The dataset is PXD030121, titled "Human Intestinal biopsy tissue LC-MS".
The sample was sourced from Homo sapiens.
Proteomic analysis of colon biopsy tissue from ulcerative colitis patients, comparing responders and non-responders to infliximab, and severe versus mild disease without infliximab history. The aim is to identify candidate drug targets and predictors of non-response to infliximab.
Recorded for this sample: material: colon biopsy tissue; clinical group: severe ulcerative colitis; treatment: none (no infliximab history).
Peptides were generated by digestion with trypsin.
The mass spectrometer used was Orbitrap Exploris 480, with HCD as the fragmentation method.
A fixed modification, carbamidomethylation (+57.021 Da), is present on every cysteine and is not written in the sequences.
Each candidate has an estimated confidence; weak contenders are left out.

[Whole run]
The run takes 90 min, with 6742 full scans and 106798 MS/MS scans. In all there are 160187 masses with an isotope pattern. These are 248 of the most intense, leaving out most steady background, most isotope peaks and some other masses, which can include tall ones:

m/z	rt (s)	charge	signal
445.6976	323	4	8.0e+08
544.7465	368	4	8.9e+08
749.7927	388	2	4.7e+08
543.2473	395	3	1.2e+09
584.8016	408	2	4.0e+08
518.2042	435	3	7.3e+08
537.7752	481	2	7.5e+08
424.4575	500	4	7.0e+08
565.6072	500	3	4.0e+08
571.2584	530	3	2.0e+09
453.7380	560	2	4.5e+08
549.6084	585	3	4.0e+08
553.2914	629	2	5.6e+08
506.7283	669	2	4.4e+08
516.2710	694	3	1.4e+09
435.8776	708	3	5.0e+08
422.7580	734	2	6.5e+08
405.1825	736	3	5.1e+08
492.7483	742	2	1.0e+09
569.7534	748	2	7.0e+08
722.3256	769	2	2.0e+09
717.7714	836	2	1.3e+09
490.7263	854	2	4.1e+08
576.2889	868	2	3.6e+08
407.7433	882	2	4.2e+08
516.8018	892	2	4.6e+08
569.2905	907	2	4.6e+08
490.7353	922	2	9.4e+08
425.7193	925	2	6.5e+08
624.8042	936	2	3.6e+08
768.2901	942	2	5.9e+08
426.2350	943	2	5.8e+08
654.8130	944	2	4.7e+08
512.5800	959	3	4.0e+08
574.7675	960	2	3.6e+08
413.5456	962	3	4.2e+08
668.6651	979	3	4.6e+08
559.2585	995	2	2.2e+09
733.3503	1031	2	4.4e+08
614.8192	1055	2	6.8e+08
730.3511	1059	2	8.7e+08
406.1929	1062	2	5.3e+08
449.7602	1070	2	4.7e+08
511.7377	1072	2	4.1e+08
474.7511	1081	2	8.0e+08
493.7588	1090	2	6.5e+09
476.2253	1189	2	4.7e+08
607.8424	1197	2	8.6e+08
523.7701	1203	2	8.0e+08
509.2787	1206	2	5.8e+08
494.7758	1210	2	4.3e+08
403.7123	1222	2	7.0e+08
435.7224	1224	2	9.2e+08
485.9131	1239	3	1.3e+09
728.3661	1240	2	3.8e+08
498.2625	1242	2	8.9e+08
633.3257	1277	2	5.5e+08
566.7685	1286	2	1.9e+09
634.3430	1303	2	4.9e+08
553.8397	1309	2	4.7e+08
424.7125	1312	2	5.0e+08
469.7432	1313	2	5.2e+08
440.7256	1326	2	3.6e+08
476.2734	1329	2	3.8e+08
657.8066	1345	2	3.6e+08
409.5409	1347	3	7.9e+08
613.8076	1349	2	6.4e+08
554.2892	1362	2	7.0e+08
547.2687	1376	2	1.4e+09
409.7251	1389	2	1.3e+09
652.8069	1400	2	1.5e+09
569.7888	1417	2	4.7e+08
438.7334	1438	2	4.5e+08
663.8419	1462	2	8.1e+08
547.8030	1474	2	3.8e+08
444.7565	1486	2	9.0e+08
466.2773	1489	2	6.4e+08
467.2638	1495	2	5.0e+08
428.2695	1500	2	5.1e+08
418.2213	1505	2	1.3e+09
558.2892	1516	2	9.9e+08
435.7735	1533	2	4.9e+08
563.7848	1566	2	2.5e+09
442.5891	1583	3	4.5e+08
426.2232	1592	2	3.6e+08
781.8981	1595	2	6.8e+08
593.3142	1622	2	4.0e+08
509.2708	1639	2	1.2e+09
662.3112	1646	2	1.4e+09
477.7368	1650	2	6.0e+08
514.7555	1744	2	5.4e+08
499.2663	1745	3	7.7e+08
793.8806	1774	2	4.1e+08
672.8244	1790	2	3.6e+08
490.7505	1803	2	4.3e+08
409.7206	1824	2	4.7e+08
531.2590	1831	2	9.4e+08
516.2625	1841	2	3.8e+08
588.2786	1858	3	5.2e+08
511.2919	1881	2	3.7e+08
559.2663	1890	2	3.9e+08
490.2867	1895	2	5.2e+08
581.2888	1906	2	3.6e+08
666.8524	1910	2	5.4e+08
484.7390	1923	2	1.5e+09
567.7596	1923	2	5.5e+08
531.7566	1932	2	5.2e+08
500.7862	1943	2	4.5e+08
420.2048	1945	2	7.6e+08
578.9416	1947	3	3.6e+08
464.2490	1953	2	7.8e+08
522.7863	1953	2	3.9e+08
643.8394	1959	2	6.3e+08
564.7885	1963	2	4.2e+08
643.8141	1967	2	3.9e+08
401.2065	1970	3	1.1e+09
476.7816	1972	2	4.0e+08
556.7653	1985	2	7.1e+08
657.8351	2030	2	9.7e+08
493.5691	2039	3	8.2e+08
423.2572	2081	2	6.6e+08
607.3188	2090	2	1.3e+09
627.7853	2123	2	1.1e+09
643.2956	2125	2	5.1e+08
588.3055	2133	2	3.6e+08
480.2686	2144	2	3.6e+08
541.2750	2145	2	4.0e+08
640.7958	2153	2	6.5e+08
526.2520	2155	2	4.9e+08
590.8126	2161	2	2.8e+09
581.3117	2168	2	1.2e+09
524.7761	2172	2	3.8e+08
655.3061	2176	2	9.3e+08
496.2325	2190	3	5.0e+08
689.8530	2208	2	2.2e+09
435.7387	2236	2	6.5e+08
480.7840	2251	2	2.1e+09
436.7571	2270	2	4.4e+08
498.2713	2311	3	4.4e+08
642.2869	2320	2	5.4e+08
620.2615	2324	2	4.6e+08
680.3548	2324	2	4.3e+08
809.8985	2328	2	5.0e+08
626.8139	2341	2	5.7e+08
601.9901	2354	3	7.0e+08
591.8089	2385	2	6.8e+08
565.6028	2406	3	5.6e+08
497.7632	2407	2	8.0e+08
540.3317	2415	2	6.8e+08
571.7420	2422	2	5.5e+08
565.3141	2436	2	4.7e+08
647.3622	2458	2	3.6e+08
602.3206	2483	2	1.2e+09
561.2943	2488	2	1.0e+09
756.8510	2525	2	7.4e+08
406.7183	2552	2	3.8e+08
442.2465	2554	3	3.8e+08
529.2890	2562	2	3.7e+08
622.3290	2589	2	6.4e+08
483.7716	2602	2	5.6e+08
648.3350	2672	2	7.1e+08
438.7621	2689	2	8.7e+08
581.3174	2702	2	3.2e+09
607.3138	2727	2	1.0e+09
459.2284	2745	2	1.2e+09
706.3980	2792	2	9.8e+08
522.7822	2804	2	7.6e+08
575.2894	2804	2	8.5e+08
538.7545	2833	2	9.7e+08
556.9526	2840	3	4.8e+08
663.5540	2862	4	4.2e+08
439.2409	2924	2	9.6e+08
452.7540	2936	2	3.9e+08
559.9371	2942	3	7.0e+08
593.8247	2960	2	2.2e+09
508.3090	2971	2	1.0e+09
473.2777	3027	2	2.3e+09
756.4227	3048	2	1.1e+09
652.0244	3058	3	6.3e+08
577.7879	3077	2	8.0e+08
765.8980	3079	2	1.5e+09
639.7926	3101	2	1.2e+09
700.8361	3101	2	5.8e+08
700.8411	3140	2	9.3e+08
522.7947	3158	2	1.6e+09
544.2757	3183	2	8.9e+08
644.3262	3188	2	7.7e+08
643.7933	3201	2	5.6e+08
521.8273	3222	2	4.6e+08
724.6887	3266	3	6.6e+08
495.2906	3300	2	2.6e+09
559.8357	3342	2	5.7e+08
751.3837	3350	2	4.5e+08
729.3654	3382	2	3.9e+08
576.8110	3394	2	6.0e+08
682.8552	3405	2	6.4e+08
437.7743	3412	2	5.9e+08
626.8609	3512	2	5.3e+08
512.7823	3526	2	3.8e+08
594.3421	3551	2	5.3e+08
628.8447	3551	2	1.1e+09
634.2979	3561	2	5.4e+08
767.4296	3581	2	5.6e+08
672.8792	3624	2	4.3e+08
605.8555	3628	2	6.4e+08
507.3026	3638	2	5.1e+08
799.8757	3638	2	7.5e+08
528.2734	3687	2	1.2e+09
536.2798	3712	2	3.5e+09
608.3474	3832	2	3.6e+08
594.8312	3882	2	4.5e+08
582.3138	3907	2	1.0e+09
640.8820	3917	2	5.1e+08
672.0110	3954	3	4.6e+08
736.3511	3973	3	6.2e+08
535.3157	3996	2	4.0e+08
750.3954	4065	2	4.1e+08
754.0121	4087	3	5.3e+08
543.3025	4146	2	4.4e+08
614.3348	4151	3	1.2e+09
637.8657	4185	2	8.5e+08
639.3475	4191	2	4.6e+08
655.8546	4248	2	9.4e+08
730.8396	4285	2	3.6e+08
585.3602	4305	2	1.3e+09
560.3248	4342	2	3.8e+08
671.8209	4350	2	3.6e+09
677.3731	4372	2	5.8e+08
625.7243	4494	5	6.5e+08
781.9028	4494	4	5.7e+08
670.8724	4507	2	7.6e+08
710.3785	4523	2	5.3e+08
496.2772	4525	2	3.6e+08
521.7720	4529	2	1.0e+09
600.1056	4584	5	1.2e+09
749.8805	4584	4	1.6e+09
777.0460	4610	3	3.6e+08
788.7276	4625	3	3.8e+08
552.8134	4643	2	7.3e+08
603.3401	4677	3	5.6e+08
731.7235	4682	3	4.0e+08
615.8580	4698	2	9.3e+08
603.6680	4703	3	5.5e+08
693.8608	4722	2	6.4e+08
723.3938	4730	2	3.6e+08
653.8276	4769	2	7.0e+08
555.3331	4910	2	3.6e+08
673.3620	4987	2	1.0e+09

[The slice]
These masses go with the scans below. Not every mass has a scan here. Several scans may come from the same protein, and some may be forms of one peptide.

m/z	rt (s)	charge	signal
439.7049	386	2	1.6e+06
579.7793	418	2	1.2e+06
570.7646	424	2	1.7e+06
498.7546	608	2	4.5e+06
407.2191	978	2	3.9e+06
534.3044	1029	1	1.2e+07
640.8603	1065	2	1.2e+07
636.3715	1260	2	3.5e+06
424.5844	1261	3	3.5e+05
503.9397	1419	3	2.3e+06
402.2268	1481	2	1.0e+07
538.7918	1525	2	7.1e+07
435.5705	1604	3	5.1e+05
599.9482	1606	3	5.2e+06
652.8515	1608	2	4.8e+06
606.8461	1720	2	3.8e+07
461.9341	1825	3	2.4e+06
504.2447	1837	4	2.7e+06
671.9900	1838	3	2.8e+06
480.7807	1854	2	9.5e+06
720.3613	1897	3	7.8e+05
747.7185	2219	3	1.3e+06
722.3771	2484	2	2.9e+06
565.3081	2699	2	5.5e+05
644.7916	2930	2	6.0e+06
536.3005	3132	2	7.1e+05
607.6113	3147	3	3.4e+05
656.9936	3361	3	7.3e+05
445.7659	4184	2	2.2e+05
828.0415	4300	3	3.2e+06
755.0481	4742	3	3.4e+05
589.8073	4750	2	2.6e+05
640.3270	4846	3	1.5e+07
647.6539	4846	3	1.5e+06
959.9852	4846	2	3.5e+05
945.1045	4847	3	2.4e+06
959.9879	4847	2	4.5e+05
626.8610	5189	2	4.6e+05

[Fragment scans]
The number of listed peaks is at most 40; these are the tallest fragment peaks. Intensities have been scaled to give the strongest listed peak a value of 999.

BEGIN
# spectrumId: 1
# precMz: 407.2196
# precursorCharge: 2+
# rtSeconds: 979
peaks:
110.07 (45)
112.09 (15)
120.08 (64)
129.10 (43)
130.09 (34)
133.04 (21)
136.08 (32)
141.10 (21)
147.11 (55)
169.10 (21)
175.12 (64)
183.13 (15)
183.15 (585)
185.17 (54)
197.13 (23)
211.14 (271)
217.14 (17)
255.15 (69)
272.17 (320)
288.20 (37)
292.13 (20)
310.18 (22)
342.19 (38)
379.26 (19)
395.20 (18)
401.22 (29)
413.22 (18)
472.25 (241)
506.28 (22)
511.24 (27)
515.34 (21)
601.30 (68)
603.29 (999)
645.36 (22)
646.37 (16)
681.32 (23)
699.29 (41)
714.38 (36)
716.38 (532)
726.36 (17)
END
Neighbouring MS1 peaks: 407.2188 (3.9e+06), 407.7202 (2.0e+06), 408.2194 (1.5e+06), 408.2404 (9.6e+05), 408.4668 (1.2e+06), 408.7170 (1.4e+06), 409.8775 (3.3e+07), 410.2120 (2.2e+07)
Annotation: 175.12 (y1), 272.17 (y2), 401.22 (y3), 472.25 (y4), 603.29 (y5), 716.38 (y6), 211.14 (b2), 342.19 (b3), 413.22 (b4), 255.15 (y2-17), 183.15 (a2), 112.09 (R-17 immonium)
Best hit: PLMAEPR [near certain]

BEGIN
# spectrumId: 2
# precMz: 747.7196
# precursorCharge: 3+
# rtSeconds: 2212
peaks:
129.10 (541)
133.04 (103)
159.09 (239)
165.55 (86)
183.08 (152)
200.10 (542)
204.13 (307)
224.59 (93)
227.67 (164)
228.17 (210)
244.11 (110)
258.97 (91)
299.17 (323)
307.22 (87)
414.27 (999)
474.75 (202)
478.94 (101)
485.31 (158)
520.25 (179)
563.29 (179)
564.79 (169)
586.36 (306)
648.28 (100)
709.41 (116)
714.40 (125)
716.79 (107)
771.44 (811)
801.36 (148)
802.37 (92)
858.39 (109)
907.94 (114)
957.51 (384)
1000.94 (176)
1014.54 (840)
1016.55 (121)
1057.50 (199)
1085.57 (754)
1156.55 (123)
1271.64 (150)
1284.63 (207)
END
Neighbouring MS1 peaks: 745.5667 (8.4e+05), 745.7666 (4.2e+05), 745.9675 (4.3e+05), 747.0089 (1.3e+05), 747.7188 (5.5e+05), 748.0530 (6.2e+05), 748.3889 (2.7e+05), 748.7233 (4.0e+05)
Annotation: 204.13 (y2), 414.27 (y4), 485.31 (y5), 586.36 (y6), 771.44 (y8), 957.51 (y9), 1014.54 (y10), 1085.57 (y11), 907.94 (y18^2), 200.10 (b2), 299.17 (b3), 709.41 (b7), 1057.50 (b10), 1284.63 (b13), 129.10 (y1-18), 183.08 (b2-17), 520.25 (b10-18^2), 228.17 (int VK), 244.11 (int GW), 133.04 (C(cam) immonium), 159.09 (W immonium)
Best hit: AQVKPGQTCSVAGWGQTAPLGK [near certain]

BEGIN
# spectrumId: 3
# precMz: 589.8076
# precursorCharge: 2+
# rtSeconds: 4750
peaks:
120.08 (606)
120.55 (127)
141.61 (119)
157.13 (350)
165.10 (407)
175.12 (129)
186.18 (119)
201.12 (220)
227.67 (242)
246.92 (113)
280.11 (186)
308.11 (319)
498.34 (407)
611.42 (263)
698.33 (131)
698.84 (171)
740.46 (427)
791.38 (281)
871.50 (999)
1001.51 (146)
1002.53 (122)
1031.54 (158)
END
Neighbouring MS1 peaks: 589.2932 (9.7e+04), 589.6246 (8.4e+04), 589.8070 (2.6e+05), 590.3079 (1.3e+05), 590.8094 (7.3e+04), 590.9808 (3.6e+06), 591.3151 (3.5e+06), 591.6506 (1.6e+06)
Annotation: 175.12 (y1), 498.34 (y4), 611.42 (y5), 740.46 (y6), 871.50 (y7), 1031.54 (y8), 308.11 (b2), 280.11 (a2), 120.08 (F immonium)
Best hit: FCMELPLLR [near certain]

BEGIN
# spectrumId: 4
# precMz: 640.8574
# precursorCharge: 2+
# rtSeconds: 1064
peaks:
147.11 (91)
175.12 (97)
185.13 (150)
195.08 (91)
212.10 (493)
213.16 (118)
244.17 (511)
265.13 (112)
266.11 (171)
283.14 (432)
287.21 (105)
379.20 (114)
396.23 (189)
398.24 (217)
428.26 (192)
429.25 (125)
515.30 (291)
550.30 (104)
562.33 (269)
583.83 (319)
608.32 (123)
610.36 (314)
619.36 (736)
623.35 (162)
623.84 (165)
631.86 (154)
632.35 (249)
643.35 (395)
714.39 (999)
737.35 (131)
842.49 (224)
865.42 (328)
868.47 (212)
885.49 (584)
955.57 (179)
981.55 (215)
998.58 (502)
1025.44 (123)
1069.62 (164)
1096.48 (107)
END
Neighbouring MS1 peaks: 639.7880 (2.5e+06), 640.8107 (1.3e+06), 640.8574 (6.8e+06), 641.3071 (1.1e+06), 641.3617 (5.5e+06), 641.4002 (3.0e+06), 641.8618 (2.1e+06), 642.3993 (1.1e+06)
Annotation: 175.12 (y1), 428.26 (y4), 515.30 (y5), 643.35 (y6), 714.39 (y7), 885.49 (y8), 998.58 (y9), 1069.62 (y10), 583.83 (y11^2), 212.10 (b2), 283.14 (b3), 396.23 (b4), 868.47 (y8-17), 981.55 (y9-17), 195.08 (b2-17), 265.13 (b3-18), 266.11 (b3-17), 379.20 (b4-17), 550.30 (b5-17), 185.13 (int AL)
Best hit: NPALK[+43.0058]AQSGPVR [very likely]

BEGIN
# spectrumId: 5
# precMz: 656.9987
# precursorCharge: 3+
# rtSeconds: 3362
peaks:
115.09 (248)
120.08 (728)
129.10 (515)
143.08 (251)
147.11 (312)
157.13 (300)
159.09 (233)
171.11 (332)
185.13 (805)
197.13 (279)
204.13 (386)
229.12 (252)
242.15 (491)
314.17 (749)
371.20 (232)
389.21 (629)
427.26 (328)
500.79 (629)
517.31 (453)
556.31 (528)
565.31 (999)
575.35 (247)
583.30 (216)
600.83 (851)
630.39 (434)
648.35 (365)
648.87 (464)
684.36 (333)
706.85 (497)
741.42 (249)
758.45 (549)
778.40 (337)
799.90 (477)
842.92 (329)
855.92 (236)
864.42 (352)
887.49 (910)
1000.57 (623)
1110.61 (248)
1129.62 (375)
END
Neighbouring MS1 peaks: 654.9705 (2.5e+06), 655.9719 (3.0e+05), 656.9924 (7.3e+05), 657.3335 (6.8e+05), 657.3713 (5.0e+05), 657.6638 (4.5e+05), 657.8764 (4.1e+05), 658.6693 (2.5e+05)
Annotation: 147.11 (y1), 575.35 (y5), 706.85 (y12^2), 799.90 (y13^2), 864.42 (y14^2), 143.08 (b2), 242.15 (b3), 371.20 (b4), 129.10 (y1-18), 855.92 (y14-17^2), 115.09 (a2), 120.08 (F immonium), 159.09 (W immonium)
Best hit: AAVEWFDGKDFQGSK[+43.0058]LK [long shot]

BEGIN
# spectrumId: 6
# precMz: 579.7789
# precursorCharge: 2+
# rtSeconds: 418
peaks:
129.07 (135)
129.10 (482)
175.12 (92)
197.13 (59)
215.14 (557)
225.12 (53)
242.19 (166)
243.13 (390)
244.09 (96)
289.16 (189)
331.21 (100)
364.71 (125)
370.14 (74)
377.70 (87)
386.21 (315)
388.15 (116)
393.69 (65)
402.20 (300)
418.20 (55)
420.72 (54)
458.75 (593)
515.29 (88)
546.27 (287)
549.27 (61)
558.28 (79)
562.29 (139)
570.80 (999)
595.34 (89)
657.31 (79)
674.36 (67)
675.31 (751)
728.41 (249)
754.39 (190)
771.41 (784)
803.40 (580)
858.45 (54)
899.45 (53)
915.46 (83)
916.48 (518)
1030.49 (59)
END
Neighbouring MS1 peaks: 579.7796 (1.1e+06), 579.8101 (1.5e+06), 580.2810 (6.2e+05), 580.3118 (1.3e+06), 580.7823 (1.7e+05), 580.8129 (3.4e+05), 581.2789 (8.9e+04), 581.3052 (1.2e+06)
Annotation: 175.12 (y1), 289.16 (y2), 386.21 (y3), 915.46 (y9), 1030.49 (y10), 244.09 (b2)
Best hit: QDAAGKDSPNR [very likely]
Probably co-isolated: EILKEQENR, charge 2, m/z 579.81; its peaks: 243.13 (b2), 418.20 (y3), 546.27 (y4), 675.31 (y5), 803.40 (y6), 916.48 (y7)

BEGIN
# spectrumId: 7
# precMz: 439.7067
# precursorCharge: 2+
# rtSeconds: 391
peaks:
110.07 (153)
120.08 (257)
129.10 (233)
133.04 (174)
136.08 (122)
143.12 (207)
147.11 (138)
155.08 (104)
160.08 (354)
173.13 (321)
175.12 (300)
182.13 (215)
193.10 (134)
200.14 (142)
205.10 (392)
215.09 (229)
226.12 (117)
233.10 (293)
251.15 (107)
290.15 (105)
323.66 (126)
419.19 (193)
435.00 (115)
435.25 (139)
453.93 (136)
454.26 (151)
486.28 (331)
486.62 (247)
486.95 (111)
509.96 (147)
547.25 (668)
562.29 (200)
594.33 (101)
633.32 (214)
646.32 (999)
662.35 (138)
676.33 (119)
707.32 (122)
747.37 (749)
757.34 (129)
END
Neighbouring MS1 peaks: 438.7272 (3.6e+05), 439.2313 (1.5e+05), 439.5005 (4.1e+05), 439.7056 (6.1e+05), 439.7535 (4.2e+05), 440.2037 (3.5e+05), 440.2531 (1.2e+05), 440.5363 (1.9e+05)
Annotation: 175.12 (y1), 290.15 (y2), 419.19 (y3), 547.25 (y4), 646.32 (y5), 323.66 (y5^2), 747.37 (y6), 233.10 (b2), 215.09 (b2-18), 205.10 (a2)
Best hit: MTVQEDR [near certain]

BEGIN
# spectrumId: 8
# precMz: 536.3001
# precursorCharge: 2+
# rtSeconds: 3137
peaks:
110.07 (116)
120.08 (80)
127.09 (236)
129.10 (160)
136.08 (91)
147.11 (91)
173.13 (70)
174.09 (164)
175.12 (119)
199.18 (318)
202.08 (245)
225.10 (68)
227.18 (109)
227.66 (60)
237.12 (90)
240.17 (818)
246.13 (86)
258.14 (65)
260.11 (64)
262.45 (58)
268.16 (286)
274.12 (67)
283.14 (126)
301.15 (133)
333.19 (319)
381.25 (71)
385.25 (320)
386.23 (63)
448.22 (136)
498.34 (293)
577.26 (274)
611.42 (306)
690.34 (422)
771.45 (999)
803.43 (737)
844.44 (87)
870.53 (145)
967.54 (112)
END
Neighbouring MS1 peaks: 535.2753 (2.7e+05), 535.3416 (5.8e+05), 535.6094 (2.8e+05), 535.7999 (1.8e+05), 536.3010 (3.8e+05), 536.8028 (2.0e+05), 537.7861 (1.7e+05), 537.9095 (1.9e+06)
Annotation: 175.12 (y1), 385.25 (y3), 498.34 (y4), 611.42 (y5), 771.45 (y6), 386.23 (y6^2), 870.53 (y7), 202.08 (b2), 301.15 (b3), 283.14 (b3-18), 174.09 (a2)
Best hit: NSVCIIPLR [near certain]

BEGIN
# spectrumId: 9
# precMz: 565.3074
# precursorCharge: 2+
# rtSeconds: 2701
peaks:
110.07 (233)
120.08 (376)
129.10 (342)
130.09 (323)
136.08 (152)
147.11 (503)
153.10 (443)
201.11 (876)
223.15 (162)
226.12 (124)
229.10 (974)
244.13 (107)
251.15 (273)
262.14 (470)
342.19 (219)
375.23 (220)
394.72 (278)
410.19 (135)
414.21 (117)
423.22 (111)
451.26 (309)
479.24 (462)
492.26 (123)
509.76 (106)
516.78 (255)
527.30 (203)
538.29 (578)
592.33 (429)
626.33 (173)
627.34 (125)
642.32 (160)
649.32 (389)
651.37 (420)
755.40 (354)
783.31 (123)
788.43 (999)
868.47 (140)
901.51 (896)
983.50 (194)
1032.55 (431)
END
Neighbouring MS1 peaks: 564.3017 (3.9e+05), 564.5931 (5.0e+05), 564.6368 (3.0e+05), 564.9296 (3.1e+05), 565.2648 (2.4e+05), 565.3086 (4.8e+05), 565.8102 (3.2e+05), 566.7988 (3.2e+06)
Annotation: 147.11 (y1), 262.14 (y2), 375.23 (y3), 538.29 (y4), 651.37 (y5), 788.43 (y6), 394.72 (y6^2), 901.51 (y7), 451.26 (y7^2), 1032.55 (y8), 516.78 (y8^2), 229.10 (b2), 342.19 (b3), 479.24 (b4), 592.33 (b5), 755.40 (b6), 868.47 (b7), 983.50 (b8), 492.26 (b8^2), 129.10 (y1-18), 130.09 (y1-17), 244.13 (y2-18), 201.11 (a2), 223.15 (int IH-28), 251.15 (int IH), 414.21 (int HIY), 527.30 (int IHIY), 110.07 (H immonium), 136.08 (Y immonium)
Best hit: PMIHIYLDK [near certain]

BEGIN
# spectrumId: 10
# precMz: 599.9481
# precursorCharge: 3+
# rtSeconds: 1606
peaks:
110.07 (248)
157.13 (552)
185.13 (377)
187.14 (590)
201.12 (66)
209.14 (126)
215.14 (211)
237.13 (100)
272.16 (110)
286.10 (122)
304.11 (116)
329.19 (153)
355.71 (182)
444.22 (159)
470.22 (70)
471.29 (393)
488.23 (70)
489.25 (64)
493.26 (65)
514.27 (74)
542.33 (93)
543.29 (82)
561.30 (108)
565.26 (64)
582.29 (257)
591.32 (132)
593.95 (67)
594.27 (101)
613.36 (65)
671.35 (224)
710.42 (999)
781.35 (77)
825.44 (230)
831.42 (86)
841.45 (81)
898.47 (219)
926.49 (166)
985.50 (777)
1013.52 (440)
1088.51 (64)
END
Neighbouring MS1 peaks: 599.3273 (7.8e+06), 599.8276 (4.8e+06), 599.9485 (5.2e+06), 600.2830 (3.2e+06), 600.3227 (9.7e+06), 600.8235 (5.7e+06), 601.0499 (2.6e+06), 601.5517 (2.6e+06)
Annotation: 561.30 (y5), 1088.51 (y9), 781.35 (y13^2), 237.13 (b2), 543.29 (y5-18), 209.14 (a2), 593.95 (p-18^3), 594.27 (p-17^3), 110.07 (H immonium)
Best hit: HVDNIMFENHTVADR [toss-up]
Probably co-isolated: ALSTDPAAPNLK, charge 2, m/z 599.33; its peaks: 185.13 (b2), 272.16 (b3), 471.29 (y4), 542.33 (y5), 613.36 (y6), 710.42 (y7), 825.44 (y8), 926.49 (y9), 1013.52 (y10)

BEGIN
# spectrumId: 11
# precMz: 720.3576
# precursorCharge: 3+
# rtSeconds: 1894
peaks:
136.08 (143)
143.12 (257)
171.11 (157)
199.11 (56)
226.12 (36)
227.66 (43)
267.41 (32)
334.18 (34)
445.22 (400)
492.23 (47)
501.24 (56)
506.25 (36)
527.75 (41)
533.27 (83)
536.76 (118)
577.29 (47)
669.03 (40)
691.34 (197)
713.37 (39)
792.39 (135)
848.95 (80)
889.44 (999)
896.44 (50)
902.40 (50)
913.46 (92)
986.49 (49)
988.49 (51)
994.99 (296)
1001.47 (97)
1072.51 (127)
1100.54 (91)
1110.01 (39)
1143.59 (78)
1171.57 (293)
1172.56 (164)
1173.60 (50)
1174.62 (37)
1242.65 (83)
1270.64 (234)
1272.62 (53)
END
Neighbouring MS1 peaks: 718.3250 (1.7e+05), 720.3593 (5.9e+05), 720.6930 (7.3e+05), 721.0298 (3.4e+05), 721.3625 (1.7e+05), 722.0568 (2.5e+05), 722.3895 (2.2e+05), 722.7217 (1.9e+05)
Annotation: 533.27 (y5), 691.34 (y7), 792.39 (y8), 889.44 (y9), 445.22 (y9^2), 988.49 (y10), 1174.62 (y12), 713.37 (y15^2), 848.95 (y17^2), 913.46 (y18^2), 994.99 (y19^2), 171.11 (b2), 334.18 (b3), 1072.51 (b10), 536.76 (b10^2), 1171.57 (b11), 1270.64 (b12), 986.49 (y19-17^2), 527.75 (b10-18^2), 577.29 (b11-18^2), 143.12 (a2), 1143.59 (a11), 1242.65 (a12), 199.11 (int PT), 136.08 (Y immonium)
Best hit: AVYEDRPPGSVVPTSAAEASR [near certain]

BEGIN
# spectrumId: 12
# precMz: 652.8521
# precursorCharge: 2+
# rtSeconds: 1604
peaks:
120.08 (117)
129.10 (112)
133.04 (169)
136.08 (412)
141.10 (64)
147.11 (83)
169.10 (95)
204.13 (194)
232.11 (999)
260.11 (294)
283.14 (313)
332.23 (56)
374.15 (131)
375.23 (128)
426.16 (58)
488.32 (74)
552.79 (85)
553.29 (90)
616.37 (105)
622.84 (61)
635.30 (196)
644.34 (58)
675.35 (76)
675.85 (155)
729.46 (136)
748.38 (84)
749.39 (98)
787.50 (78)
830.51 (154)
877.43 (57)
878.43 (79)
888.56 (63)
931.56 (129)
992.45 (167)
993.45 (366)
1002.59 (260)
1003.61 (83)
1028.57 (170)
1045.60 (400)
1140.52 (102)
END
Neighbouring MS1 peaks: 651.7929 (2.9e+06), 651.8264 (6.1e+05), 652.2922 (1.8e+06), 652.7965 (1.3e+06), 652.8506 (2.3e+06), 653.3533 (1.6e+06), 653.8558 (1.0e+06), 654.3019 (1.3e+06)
Annotation: 147.11 (y1), 204.13 (y2), 375.23 (y3), 488.32 (y4), 616.37 (y5), 729.46 (y6), 830.51 (y7), 931.56 (y8), 1045.60 (y9), 260.11 (b2), 374.15 (b3), 129.10 (y1-18), 1028.57 (y9-17), 133.04 (a1), 232.11 (a2), 644.34 (p-17^2)
Best hit: CVNTTLQIK[+43.0058]GK [very likely]

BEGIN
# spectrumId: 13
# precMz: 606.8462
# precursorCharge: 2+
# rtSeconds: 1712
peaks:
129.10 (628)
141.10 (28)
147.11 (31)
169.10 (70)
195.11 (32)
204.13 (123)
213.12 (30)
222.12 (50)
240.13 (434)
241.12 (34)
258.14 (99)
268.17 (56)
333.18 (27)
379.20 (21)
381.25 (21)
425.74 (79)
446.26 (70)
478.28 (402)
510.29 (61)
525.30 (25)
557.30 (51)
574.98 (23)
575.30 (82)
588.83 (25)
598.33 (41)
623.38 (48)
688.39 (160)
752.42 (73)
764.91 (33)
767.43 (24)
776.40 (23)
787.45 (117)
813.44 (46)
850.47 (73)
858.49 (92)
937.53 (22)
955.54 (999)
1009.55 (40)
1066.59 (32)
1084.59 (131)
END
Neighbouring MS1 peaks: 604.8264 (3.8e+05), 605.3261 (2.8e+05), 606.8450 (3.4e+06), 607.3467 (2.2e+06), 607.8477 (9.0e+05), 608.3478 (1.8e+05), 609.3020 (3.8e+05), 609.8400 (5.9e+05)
Annotation: 147.11 (y1), 204.13 (y2), 333.18 (y3), 446.26 (y4), 575.30 (y5), 688.39 (y6), 787.45 (y7), 858.49 (y8), 955.54 (y9), 478.28 (y9^2), 1084.59 (y10), 258.14 (b2), 525.30 (b5), 767.43 (b7), 1009.55 (b9), 129.10 (y1-18), 937.53 (y9-18), 240.13 (b2-18), 241.12 (b2-17), 598.33 (p-17^2), 141.10 (int PA-28), 169.10 (int PA), 268.17 (int PAV), 381.25 (int PAVL), 510.29 (int PAVLE), 623.38 (int PAVLEL)
Best hit: KEPAVLELEGK [near certain]

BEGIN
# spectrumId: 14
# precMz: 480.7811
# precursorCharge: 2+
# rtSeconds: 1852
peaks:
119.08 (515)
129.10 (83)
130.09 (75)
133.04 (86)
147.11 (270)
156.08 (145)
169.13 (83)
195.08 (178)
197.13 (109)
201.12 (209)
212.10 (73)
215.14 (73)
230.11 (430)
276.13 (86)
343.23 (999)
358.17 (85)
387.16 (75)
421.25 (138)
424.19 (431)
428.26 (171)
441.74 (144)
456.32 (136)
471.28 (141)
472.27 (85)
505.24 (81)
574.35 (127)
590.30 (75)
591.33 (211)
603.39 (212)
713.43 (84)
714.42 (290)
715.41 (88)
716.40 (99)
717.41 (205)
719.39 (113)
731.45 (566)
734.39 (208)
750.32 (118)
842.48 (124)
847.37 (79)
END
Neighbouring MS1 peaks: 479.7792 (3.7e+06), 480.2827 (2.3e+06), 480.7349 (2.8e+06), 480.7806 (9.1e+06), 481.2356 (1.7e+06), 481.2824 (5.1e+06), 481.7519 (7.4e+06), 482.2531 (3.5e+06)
Annotation: 147.11 (y1), 343.23 (y3), 456.32 (y4), 603.39 (y5), 731.45 (y6), 230.11 (b2), 358.17 (b3), 505.24 (b4), 129.10 (y1-18), 130.09 (y1-17), 714.42 (y6-17), 842.48 (y7-17), 212.10 (b2-18), 472.27 (p-17^2), 169.13 (int PV-28), 197.13 (int PV), 276.13 (int QF)
Best hit: TQQFIPVK [near certain]

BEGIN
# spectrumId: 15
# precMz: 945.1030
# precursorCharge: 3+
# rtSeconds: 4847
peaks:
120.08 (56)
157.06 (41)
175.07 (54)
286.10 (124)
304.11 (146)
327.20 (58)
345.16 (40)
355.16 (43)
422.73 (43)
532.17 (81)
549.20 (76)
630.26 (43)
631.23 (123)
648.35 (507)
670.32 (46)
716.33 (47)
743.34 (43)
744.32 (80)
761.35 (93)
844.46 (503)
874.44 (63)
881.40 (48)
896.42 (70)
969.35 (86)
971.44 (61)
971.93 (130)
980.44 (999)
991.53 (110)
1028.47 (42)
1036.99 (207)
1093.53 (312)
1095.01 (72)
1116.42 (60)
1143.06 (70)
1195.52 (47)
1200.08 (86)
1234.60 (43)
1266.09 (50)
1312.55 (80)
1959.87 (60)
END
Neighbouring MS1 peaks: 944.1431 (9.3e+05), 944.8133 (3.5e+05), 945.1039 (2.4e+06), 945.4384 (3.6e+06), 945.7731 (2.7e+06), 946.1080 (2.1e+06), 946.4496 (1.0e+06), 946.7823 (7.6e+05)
Annotation: 844.46 (y7), 422.73 (y7^2), 991.53 (y8), 1234.60 (y10), 881.40 (y15^2), 1959.87 (y17), 980.44 (y17^2), 1036.99 (y18^2), 1093.53 (y19^2), 1143.06 (y20^2), 1200.08 (y21^2), 175.07 (b2), 304.11 (b3), 549.20 (b5), 761.35 (b7), 874.44 (b8), 971.44 (y17-18^2), 971.93 (y17-17^2), 1028.47 (y18-17^2), 157.06 (b2-18), 286.10 (b3-18), 532.17 (b5-17), 630.26 (b6-18), 631.23 (b6-17), 743.34 (b7-18), 744.32 (b7-17), 327.20 (int NVL), 345.16 (int MNV), 355.16 (int PEQ), 120.08 (F immonium)
Best hit: SSEMNVLIPTEGGDFNEFPVPEQFK with a sodium ion in place of a proton (+21.982 Da) (unlocalised) [very likely]

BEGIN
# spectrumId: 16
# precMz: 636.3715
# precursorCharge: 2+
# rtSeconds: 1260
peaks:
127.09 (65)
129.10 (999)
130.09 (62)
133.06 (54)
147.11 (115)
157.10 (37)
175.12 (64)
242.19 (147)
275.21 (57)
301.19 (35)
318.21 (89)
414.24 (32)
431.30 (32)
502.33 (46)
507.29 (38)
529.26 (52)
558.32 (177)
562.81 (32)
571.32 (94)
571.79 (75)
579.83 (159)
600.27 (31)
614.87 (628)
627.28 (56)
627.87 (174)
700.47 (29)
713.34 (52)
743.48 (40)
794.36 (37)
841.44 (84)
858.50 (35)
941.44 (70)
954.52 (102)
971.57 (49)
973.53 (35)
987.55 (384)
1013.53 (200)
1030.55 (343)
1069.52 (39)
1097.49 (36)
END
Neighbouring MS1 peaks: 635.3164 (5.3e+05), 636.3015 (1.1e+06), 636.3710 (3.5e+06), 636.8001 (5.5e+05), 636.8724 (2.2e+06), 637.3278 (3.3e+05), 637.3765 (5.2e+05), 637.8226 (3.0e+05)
Annotation: 147.11 (y1), 318.21 (y2), 431.30 (y3), 502.33 (y4), 743.48 (y6), 858.50 (y7), 973.53 (y8), 1030.55 (y9), 579.83 (y10^2), 242.19 (b2), 414.24 (b4), 529.26 (b5), 841.44 (b8), 954.52 (b9), 129.10 (y1-18), 130.09 (y1-17), 301.19 (y2-17), 1013.53 (y9-17), 571.32 (y10-17^2)
Best hit: LKGDDLQAIK[+43.0058]K [very likely]

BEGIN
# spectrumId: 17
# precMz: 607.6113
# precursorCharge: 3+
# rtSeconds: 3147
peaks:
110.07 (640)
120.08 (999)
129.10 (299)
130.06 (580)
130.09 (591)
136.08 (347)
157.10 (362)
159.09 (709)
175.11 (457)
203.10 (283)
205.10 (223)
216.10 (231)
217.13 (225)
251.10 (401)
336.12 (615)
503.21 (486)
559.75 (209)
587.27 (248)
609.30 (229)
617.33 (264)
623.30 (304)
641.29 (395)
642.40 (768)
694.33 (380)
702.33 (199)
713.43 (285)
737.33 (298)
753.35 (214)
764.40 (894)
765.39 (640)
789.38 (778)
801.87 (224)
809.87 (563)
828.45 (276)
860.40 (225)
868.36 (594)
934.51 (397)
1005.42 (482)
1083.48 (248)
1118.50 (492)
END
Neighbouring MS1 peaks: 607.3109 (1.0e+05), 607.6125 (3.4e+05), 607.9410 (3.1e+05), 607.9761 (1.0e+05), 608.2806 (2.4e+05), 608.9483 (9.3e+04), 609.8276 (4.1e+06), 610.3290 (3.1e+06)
Annotation: 737.33 (y6), 868.36 (y7), 1005.42 (y8), 503.21 (y8^2), 1118.50 (y9), 559.75 (y9^2), 609.30 (y10^2), 702.33 (y11^2), 809.87 (y13^2), 860.40 (y14^2), 203.10 (b2), 175.11 (a2), 216.10 (int TN), 110.07 (H immonium), 120.08 (F immonium), 159.09 (W immonium)
Best hit: TTNTWVLHMDGENFR [very likely]

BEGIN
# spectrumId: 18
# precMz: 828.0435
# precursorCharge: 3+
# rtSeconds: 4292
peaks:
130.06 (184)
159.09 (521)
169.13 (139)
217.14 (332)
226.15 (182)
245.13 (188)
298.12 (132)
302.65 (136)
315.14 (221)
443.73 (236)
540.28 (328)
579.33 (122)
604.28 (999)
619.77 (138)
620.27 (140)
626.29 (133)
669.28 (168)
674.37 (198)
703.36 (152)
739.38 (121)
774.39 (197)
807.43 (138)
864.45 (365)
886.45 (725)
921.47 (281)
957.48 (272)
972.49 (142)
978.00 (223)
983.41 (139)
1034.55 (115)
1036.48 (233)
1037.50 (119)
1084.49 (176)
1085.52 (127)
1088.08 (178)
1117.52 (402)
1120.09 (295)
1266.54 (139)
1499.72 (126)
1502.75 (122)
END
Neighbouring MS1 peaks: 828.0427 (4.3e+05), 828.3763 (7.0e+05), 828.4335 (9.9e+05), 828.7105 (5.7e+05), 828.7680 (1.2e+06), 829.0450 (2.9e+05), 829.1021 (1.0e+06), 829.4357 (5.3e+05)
Annotation: 674.37 (y6), 886.45 (y8), 443.73 (y8^2), 957.48 (y9), 1117.52 (y10), 1499.72 (y13), 1084.49 (y18^2), 315.14 (b2), 983.41 (b7), 1266.54 (b9), 298.12 (b2-17), 159.09 (W immonium)
Best hit: WQWETHDPWVCAPDGVLEEK [very likely]

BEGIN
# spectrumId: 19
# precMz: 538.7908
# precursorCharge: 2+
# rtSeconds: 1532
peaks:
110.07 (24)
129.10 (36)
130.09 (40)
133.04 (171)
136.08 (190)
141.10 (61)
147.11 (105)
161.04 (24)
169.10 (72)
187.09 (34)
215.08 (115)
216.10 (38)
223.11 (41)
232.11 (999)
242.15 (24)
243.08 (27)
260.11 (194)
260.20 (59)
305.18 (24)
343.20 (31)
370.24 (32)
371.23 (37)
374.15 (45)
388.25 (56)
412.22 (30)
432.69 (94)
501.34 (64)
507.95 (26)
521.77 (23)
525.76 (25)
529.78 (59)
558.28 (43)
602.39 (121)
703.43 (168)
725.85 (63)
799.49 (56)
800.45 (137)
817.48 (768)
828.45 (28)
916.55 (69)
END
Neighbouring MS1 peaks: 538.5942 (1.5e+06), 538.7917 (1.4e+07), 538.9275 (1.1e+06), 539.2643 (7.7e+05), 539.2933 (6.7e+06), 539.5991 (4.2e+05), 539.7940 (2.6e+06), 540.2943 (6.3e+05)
Compared with scan 12, the neutral mass is about 228.12 Da lighter. The peaks in common include that scan's b2, b3 and y1. Shifted by that mass: that scan's y4 to 260.20 (y2 here), y5 to 388.25 (y3 here), y6 to 501.34 (y4 here), y7 to 602.39 (y5 here), y8 to 703.43 (y6 here).
Annotation: 147.11 (y1), 260.20 (y2), 388.25 (y3), 501.34 (y4), 602.39 (y5), 703.43 (y6), 817.48 (y7), 916.55 (y8), 260.11 (b2), 374.15 (b3), 129.10 (y1-18), 130.09 (y1-17), 370.24 (y3-18), 371.23 (y3-17), 800.45 (y7-17), 133.04 (a1), 232.11 (a2), 529.78 (p-18^2), 216.10 (int NT), 242.15 (int LQ), 343.20 (int TLQ)
Best hit: CVNTTLQIK [near certain]

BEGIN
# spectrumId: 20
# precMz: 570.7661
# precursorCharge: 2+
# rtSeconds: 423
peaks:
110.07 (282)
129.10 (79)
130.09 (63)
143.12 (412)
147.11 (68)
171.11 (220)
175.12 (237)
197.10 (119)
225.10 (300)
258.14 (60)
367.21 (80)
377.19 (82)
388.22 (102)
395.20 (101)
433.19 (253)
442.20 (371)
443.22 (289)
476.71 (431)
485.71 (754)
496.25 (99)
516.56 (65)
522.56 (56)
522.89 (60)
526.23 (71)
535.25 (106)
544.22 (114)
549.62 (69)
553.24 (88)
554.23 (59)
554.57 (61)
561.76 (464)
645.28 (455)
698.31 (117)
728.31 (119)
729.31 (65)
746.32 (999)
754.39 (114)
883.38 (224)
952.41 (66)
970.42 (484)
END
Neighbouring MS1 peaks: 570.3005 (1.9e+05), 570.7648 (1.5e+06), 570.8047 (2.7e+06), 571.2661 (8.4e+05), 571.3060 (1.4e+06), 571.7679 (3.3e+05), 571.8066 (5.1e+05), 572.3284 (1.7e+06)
Annotation: 175.12 (y1), 443.22 (y3), 645.28 (y5), 746.32 (y6), 883.38 (y7), 442.20 (y7^2), 970.42 (y8), 485.71 (y8^2), 535.25 (y9^2), 171.11 (b2), 258.14 (b3), 395.20 (b4), 496.25 (b5), 698.31 (b7), 728.31 (y6-18), 729.31 (y6-17), 433.19 (y7-18^2), 952.41 (y8-18), 476.71 (y8-18^2), 526.23 (y9-18^2), 377.19 (b4-18), 143.12 (a2), 367.21 (a4), 561.76 (p-18^2), 197.10 (int SH-28), 225.10 (int SH), 110.07 (H immonium)
Best hit: AVSHTSDMHR [near certain]

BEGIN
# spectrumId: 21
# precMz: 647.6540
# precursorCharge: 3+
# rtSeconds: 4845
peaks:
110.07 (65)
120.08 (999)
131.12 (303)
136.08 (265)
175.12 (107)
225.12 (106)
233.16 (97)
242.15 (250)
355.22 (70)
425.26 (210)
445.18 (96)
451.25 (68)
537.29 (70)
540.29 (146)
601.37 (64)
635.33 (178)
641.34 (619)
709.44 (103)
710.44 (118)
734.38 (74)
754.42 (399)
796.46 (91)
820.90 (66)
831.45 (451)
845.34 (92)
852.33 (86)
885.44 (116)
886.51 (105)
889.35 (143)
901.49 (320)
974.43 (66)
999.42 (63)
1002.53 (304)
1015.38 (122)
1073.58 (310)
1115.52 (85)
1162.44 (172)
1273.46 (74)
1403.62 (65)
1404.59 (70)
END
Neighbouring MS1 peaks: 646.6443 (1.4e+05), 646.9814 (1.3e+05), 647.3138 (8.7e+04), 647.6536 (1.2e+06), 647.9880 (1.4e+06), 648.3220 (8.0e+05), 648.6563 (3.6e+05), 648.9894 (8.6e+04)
Annotation: 175.12 (y1), 709.44 (y6), 355.22 (y6^2), 796.46 (y7), 1073.58 (y9-17), 537.29 (y9-17^2), 120.08 (F immonium)
Best hit: ATENDIANFFSPLNPIR with a sodium ion in place of a proton (+21.982 Da); the site is not settled [toss-up]

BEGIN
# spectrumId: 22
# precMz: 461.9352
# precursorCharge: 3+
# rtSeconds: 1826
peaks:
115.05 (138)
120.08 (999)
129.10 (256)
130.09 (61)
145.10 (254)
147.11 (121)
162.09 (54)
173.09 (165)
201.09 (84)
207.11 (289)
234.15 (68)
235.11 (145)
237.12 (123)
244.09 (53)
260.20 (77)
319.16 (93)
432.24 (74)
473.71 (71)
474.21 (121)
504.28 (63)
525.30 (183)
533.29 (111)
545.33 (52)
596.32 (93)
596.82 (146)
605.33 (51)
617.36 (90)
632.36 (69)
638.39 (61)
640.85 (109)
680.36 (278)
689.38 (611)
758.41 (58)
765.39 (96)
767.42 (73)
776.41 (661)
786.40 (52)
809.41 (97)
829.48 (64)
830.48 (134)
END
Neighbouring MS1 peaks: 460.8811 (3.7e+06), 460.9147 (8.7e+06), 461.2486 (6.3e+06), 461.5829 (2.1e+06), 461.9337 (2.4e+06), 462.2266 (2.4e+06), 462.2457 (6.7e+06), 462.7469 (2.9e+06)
Annotation: 147.11 (y1), 504.28 (y4), 617.36 (y5), 525.30 (b5), 638.39 (b6), 129.10 (y1-18), 130.09 (y1-17), 432.24 (b8-17^2)
Best hit: KEPAVLELEGK[+43.0058]K [toss-up]

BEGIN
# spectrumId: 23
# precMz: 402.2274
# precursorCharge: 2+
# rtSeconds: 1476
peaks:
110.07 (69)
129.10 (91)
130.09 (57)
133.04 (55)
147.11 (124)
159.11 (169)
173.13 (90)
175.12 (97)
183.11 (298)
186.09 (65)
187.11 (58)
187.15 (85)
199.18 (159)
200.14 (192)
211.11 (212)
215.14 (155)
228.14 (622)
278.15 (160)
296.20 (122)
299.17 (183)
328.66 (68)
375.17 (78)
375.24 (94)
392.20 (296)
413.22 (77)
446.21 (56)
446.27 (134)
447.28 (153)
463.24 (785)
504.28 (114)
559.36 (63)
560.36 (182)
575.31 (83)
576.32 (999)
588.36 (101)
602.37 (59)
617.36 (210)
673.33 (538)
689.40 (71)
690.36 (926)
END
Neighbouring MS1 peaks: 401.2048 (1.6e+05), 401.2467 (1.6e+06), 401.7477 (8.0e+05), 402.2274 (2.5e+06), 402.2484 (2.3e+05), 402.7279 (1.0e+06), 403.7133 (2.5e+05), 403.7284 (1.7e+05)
Annotation: 147.11 (y1), 278.15 (y2), 392.20 (y3), 463.24 (y4), 576.32 (y5), 690.36 (y6), 228.14 (b2), 129.10 (y1-18), 130.09 (y1-17), 375.17 (y3-17), 446.21 (y4-17), 673.33 (y6-17), 211.11 (b2-17), 200.14 (a2), 186.09 (int AN), 299.17 (int NIA), 413.22 (int NIAN)
Best hit: LNIANMK [near certain]

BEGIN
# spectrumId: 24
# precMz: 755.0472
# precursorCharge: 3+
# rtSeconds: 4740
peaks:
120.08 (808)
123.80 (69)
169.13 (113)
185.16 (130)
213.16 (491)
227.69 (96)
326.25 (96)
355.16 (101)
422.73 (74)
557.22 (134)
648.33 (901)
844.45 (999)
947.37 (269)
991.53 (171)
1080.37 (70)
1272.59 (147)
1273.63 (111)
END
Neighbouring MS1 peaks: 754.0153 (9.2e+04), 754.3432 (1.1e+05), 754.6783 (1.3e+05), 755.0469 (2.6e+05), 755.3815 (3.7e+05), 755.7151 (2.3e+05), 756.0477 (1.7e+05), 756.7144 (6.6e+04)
Relative to scan 15, this peptide measures about 570.17 Da lighter. Shared peaks include scan 15's y7, y7^2 and y8.
Annotation: 648.33 (y5), 844.45 (y7), 422.73 (y7^2), 991.53 (y8), 213.16 (b2), 326.25 (b3), 1272.59 (b12), 185.16 (a2), 557.22 (int PTEGGD), 120.08 (F immonium)
Best hit: VLIPTEGGDFNEFPVPEQFK [very likely]

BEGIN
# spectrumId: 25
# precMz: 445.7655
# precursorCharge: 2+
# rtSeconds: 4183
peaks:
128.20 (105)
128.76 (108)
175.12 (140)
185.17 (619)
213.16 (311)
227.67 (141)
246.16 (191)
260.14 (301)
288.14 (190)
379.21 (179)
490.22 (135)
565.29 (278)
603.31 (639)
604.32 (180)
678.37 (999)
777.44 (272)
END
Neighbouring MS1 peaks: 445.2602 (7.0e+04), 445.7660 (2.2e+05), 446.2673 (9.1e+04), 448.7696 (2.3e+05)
Annotation: 175.12 (y1), 379.21 (y3), 565.29 (y4), 678.37 (y5), 777.44 (y6), 213.16 (b2), 185.17 (a2)
Best hit: IVLWGFR [very likely]

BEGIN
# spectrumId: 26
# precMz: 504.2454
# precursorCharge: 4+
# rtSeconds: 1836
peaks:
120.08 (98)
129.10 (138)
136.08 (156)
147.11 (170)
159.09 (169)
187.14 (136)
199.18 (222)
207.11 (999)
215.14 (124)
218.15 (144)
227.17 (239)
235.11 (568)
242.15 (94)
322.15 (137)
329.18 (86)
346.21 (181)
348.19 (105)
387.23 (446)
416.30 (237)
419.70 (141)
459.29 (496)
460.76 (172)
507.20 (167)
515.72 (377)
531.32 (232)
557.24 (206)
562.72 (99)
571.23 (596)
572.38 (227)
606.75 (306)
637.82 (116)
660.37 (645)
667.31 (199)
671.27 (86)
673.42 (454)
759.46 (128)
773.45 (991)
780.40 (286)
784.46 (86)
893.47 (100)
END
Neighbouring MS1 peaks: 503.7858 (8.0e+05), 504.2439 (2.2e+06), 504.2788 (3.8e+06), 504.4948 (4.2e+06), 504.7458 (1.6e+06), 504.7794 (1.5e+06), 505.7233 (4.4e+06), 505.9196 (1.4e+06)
Annotation: 147.11 (y1), 218.15 (y2), 346.21 (y3), 459.29 (y4), 572.38 (y5), 673.42 (y6), 507.20 (b9^2), 571.23 (b10^2), 606.75 (b11^2), 671.27 (b12^2), 129.10 (y1-18), 329.18 (y3-17), 562.72 (b10-17^2), 322.15 (a2), 136.08 (Y immonium), 159.09 (W immonium)
Best hit: WYHGHMSGGQAETLLQAK [near certain]
Probably co-isolated: SFLEDIRK, charge 2, m/z 504.28; its peaks: 235.11 (b2), 348.19 (b3), 416.30 (y3), 531.32 (y4), 660.37 (y5), 773.45 (y6)

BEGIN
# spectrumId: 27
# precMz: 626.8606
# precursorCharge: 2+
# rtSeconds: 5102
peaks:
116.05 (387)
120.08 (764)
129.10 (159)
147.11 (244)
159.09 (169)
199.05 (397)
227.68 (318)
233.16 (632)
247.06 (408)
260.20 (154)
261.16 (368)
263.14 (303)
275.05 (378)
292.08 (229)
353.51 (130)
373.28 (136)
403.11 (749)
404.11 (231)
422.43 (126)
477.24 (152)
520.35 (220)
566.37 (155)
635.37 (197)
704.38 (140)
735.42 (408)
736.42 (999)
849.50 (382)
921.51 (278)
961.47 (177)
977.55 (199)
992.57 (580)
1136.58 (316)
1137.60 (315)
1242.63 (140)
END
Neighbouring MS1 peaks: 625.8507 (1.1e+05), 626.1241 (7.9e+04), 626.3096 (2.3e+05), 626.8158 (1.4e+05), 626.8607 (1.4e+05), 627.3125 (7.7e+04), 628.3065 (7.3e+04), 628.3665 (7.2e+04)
Annotation: none
Best hit: none found

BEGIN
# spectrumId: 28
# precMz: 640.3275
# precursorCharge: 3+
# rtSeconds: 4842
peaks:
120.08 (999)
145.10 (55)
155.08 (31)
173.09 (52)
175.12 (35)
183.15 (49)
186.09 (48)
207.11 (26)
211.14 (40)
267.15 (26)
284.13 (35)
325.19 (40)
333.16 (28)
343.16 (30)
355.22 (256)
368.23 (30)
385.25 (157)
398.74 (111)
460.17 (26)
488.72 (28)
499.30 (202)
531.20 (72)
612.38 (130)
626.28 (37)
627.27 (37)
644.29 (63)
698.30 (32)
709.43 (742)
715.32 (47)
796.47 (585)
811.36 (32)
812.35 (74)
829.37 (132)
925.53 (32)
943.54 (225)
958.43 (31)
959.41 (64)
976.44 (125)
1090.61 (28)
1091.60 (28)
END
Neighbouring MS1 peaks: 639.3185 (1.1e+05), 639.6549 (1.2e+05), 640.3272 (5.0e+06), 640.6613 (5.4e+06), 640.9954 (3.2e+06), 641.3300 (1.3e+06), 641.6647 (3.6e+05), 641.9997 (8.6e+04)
Annotation: 175.12 (y1), 385.25 (y3), 499.30 (y4), 612.38 (y5), 709.43 (y6), 355.22 (y6^2), 796.47 (y7), 398.74 (y7^2), 943.54 (y8), 1090.61 (y9), 173.09 (b2), 531.20 (b5), 644.29 (b6), 715.32 (b7), 829.37 (b8), 976.44 (b9), 368.23 (y3-17), 925.53 (y8-18), 155.08 (b2-18), 284.13 (b3-18), 626.28 (b6-18), 627.27 (b6-17), 698.30 (b7-17), 811.36 (b8-18), 812.35 (b8-17), 958.43 (b9-18), 959.41 (b9-17), 145.10 (a2), 183.15 (int PL-28), 186.09 (int AN), 211.14 (int PL), 325.19 (int PLN), 333.16 (int ANF), 343.16 (int NDI), 460.17 (int TEND), 120.08 (F immonium)
Best hit: ATENDIANFFSPLNPIR [near certain]

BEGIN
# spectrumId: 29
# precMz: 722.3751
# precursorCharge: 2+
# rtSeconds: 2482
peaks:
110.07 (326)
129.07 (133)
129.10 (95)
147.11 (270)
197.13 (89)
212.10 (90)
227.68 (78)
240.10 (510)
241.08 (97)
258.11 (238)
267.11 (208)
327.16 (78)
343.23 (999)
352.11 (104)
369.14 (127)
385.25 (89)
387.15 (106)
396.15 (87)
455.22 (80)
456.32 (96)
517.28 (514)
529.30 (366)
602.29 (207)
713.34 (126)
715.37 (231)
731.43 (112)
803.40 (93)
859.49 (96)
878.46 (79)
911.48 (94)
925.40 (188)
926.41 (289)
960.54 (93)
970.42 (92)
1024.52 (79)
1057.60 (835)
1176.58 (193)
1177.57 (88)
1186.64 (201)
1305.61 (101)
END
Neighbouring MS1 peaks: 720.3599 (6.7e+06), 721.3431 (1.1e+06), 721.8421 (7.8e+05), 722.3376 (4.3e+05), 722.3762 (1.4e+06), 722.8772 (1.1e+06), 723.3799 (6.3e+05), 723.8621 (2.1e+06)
Relative to scan 14, this peptide measures about 483.19 Da heavier. Shared peaks include scan 14's y1, y3, y4 and y6.
Annotation: 147.11 (y1), 343.23 (y3), 456.32 (y4), 731.43 (y6), 859.49 (y7), 960.54 (y8), 1057.60 (y9), 529.30 (y9^2), 1186.64 (y10), 258.11 (b2), 387.15 (b3), 129.10 (y1-18), 240.10 (b2-18), 241.08 (b2-17), 369.14 (b3-18), 970.42 (b8-18), 197.13 (int PV), 327.16 (int PTQ), 517.28 (int QQFI), 602.29 (int PTQQF), 715.37 (int PTQQFI)
Best hit: EQEPTQQFIPVK [near certain]

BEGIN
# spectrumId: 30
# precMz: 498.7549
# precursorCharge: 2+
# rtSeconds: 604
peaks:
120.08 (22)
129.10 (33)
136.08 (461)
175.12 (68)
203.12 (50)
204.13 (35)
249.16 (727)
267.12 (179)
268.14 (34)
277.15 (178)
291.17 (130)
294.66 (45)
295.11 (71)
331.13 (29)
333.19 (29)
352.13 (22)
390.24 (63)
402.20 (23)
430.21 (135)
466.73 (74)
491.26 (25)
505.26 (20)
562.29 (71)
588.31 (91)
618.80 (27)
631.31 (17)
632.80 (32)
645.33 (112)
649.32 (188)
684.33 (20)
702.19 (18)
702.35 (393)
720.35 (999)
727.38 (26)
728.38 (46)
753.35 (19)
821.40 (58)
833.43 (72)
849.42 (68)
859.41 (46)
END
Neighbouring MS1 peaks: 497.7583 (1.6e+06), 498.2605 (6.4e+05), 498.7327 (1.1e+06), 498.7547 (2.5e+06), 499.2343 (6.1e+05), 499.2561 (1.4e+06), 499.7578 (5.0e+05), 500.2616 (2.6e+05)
Annotation: 390.24 (y3), 505.26 (y4), 562.29 (y5), 649.32 (y6), 720.35 (y7), 833.43 (y8), 136.08 (Y immonium)
Best hit: YLASGDRSK [likely]

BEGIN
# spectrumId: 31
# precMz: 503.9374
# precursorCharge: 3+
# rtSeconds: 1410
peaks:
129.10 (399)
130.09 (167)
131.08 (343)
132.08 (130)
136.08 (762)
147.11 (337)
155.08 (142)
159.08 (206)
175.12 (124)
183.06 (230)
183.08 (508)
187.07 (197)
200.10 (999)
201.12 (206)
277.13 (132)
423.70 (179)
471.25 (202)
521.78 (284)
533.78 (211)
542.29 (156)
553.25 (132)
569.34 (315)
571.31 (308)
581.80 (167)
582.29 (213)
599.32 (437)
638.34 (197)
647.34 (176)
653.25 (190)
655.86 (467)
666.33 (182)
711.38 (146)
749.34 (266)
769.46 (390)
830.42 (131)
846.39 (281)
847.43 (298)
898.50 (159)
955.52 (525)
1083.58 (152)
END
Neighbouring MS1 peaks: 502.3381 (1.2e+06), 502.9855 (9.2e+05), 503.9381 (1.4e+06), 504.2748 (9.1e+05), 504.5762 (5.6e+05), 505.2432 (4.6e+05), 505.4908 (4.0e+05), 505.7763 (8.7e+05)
Annotation: 147.11 (y1), 569.34 (y5), 769.46 (y7), 898.50 (y8), 955.52 (y9), 1083.58 (y10), 542.29 (y10^2), 599.32 (y11^2), 655.86 (y12^2), 200.10 (b2), 129.10 (y1-18), 130.09 (y1-17), 533.78 (y10-17^2), 647.34 (y12-17^2), 711.38 (y13-17^2), 183.08 (b2-17), 159.08 (int GE-28), 187.07 (int GE), 201.12 (int SI)
Best hit: AQINQGESITHALK [near certain]

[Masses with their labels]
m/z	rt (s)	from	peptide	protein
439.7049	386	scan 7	MTVQEDR	GZMB
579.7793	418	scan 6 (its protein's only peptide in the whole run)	QDAAGKDSPNR	SIPA1L3 (rests on one peptide)
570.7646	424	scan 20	AVSHTSDMHR	CAP1
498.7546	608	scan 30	YLASGDRSK (uncertain)	RRP9, if the peptide is right
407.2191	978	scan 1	PLMAEPR	CSTF2
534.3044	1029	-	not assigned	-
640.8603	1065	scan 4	NPALK[+43.0058]AQSGPVR	CAP1
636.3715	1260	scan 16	LKGDDLQAIK[+43.0058]K	HNRNPC
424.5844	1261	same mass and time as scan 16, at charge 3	LKGDDLQAIK[+43.0058]K	HNRNPC
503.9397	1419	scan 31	AQINQGESITHALK	CAP1
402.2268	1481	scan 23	LNIANMK	NECAP2
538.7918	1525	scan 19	CVNTTLQIK	CAP1
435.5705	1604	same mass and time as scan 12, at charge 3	CVNTTLQIK[+43.0058]GK	CAP1
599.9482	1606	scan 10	HVDNIMFENHTVADR (uncertain)	NPLOC4, if the peptide is right
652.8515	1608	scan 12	CVNTTLQIK[+43.0058]GK	CAP1
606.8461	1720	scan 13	KEPAVLELEGK	CAP1
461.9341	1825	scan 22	KEPAVLELEGK[+43.0058]K (only a guess)	CAP1, if the peptide is right
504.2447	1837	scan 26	WYHGHMSGGQAETLLQAK	PTPN6
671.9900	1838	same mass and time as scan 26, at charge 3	WYHGHMSGGQAETLLQAK	PTPN6
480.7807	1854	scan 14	TQQFIPVK	GZMB (or a close relative)
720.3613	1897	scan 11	AVYEDRPPGSVVPTSAAEASR	WDR13
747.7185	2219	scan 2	AQVKPGQTCSVAGWGQTAPLGK	GZMB
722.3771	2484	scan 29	EQEPTQQFIPVK	GZMB
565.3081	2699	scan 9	PMIHIYLDK	EWSR1
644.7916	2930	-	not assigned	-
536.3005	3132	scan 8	NSVCIIPLR	RRP9
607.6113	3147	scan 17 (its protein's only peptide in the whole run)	TTNTWVLHMDGENFR	FAIM (rests on one peptide)
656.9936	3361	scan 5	AAVEWFDGKDFQGSK[+43.0058]LK (only a guess)	EWSR1, if the peptide is right
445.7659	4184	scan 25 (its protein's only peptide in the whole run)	IVLWGFR	LMF1 (rests on one peptide)
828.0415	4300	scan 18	WQWETHDPWVCAPDGVLEEK	SGSH
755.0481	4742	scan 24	VLIPTEGGDFNEFPVPEQFK	CAP1
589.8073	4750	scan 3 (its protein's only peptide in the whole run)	FCMELPLLR	NLRC5 (rests on one peptide)
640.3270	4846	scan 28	ATENDIANFFSPLNPIR	HNRNPH3
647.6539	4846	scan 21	ATENDIANFFSPLNPIR, carrying a sodium ion in place of a proton (+21.982 Da) at an undetermined site (only a guess)	HNRNPH3, if the peptide is right
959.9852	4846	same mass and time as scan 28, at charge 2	ATENDIANFFSPLNPIR	HNRNPH3
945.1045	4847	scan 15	SSEMNVLIPTEGGDFNEFPVPEQFK with a sodium ion in place of a proton (+21.982 Da) (unlocalised)	CAP1
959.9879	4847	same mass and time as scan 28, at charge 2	ATENDIANFFSPLNPIR	HNRNPH3
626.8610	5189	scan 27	not assigned	-

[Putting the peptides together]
- Scans 2, 7, 14 and 29: 4 peptides of Granzyme B (GZMB, P10144). These scans cover residues 81-92, 134-155 and 165-171 of its 247 residues. 1 of the peptides could also come from a close relative.
- Scans 4, 12, 13, 15, 19, 20, 24 and 31: 8 peptides of Adenylyl cyclase-associated protein 1 (CAP1, Q01518). These scans cover residues 20-29, 259-272, 283-294, 317-327, 356-366 and 434-458 of its 475 residues. Scan 22 may belong here too.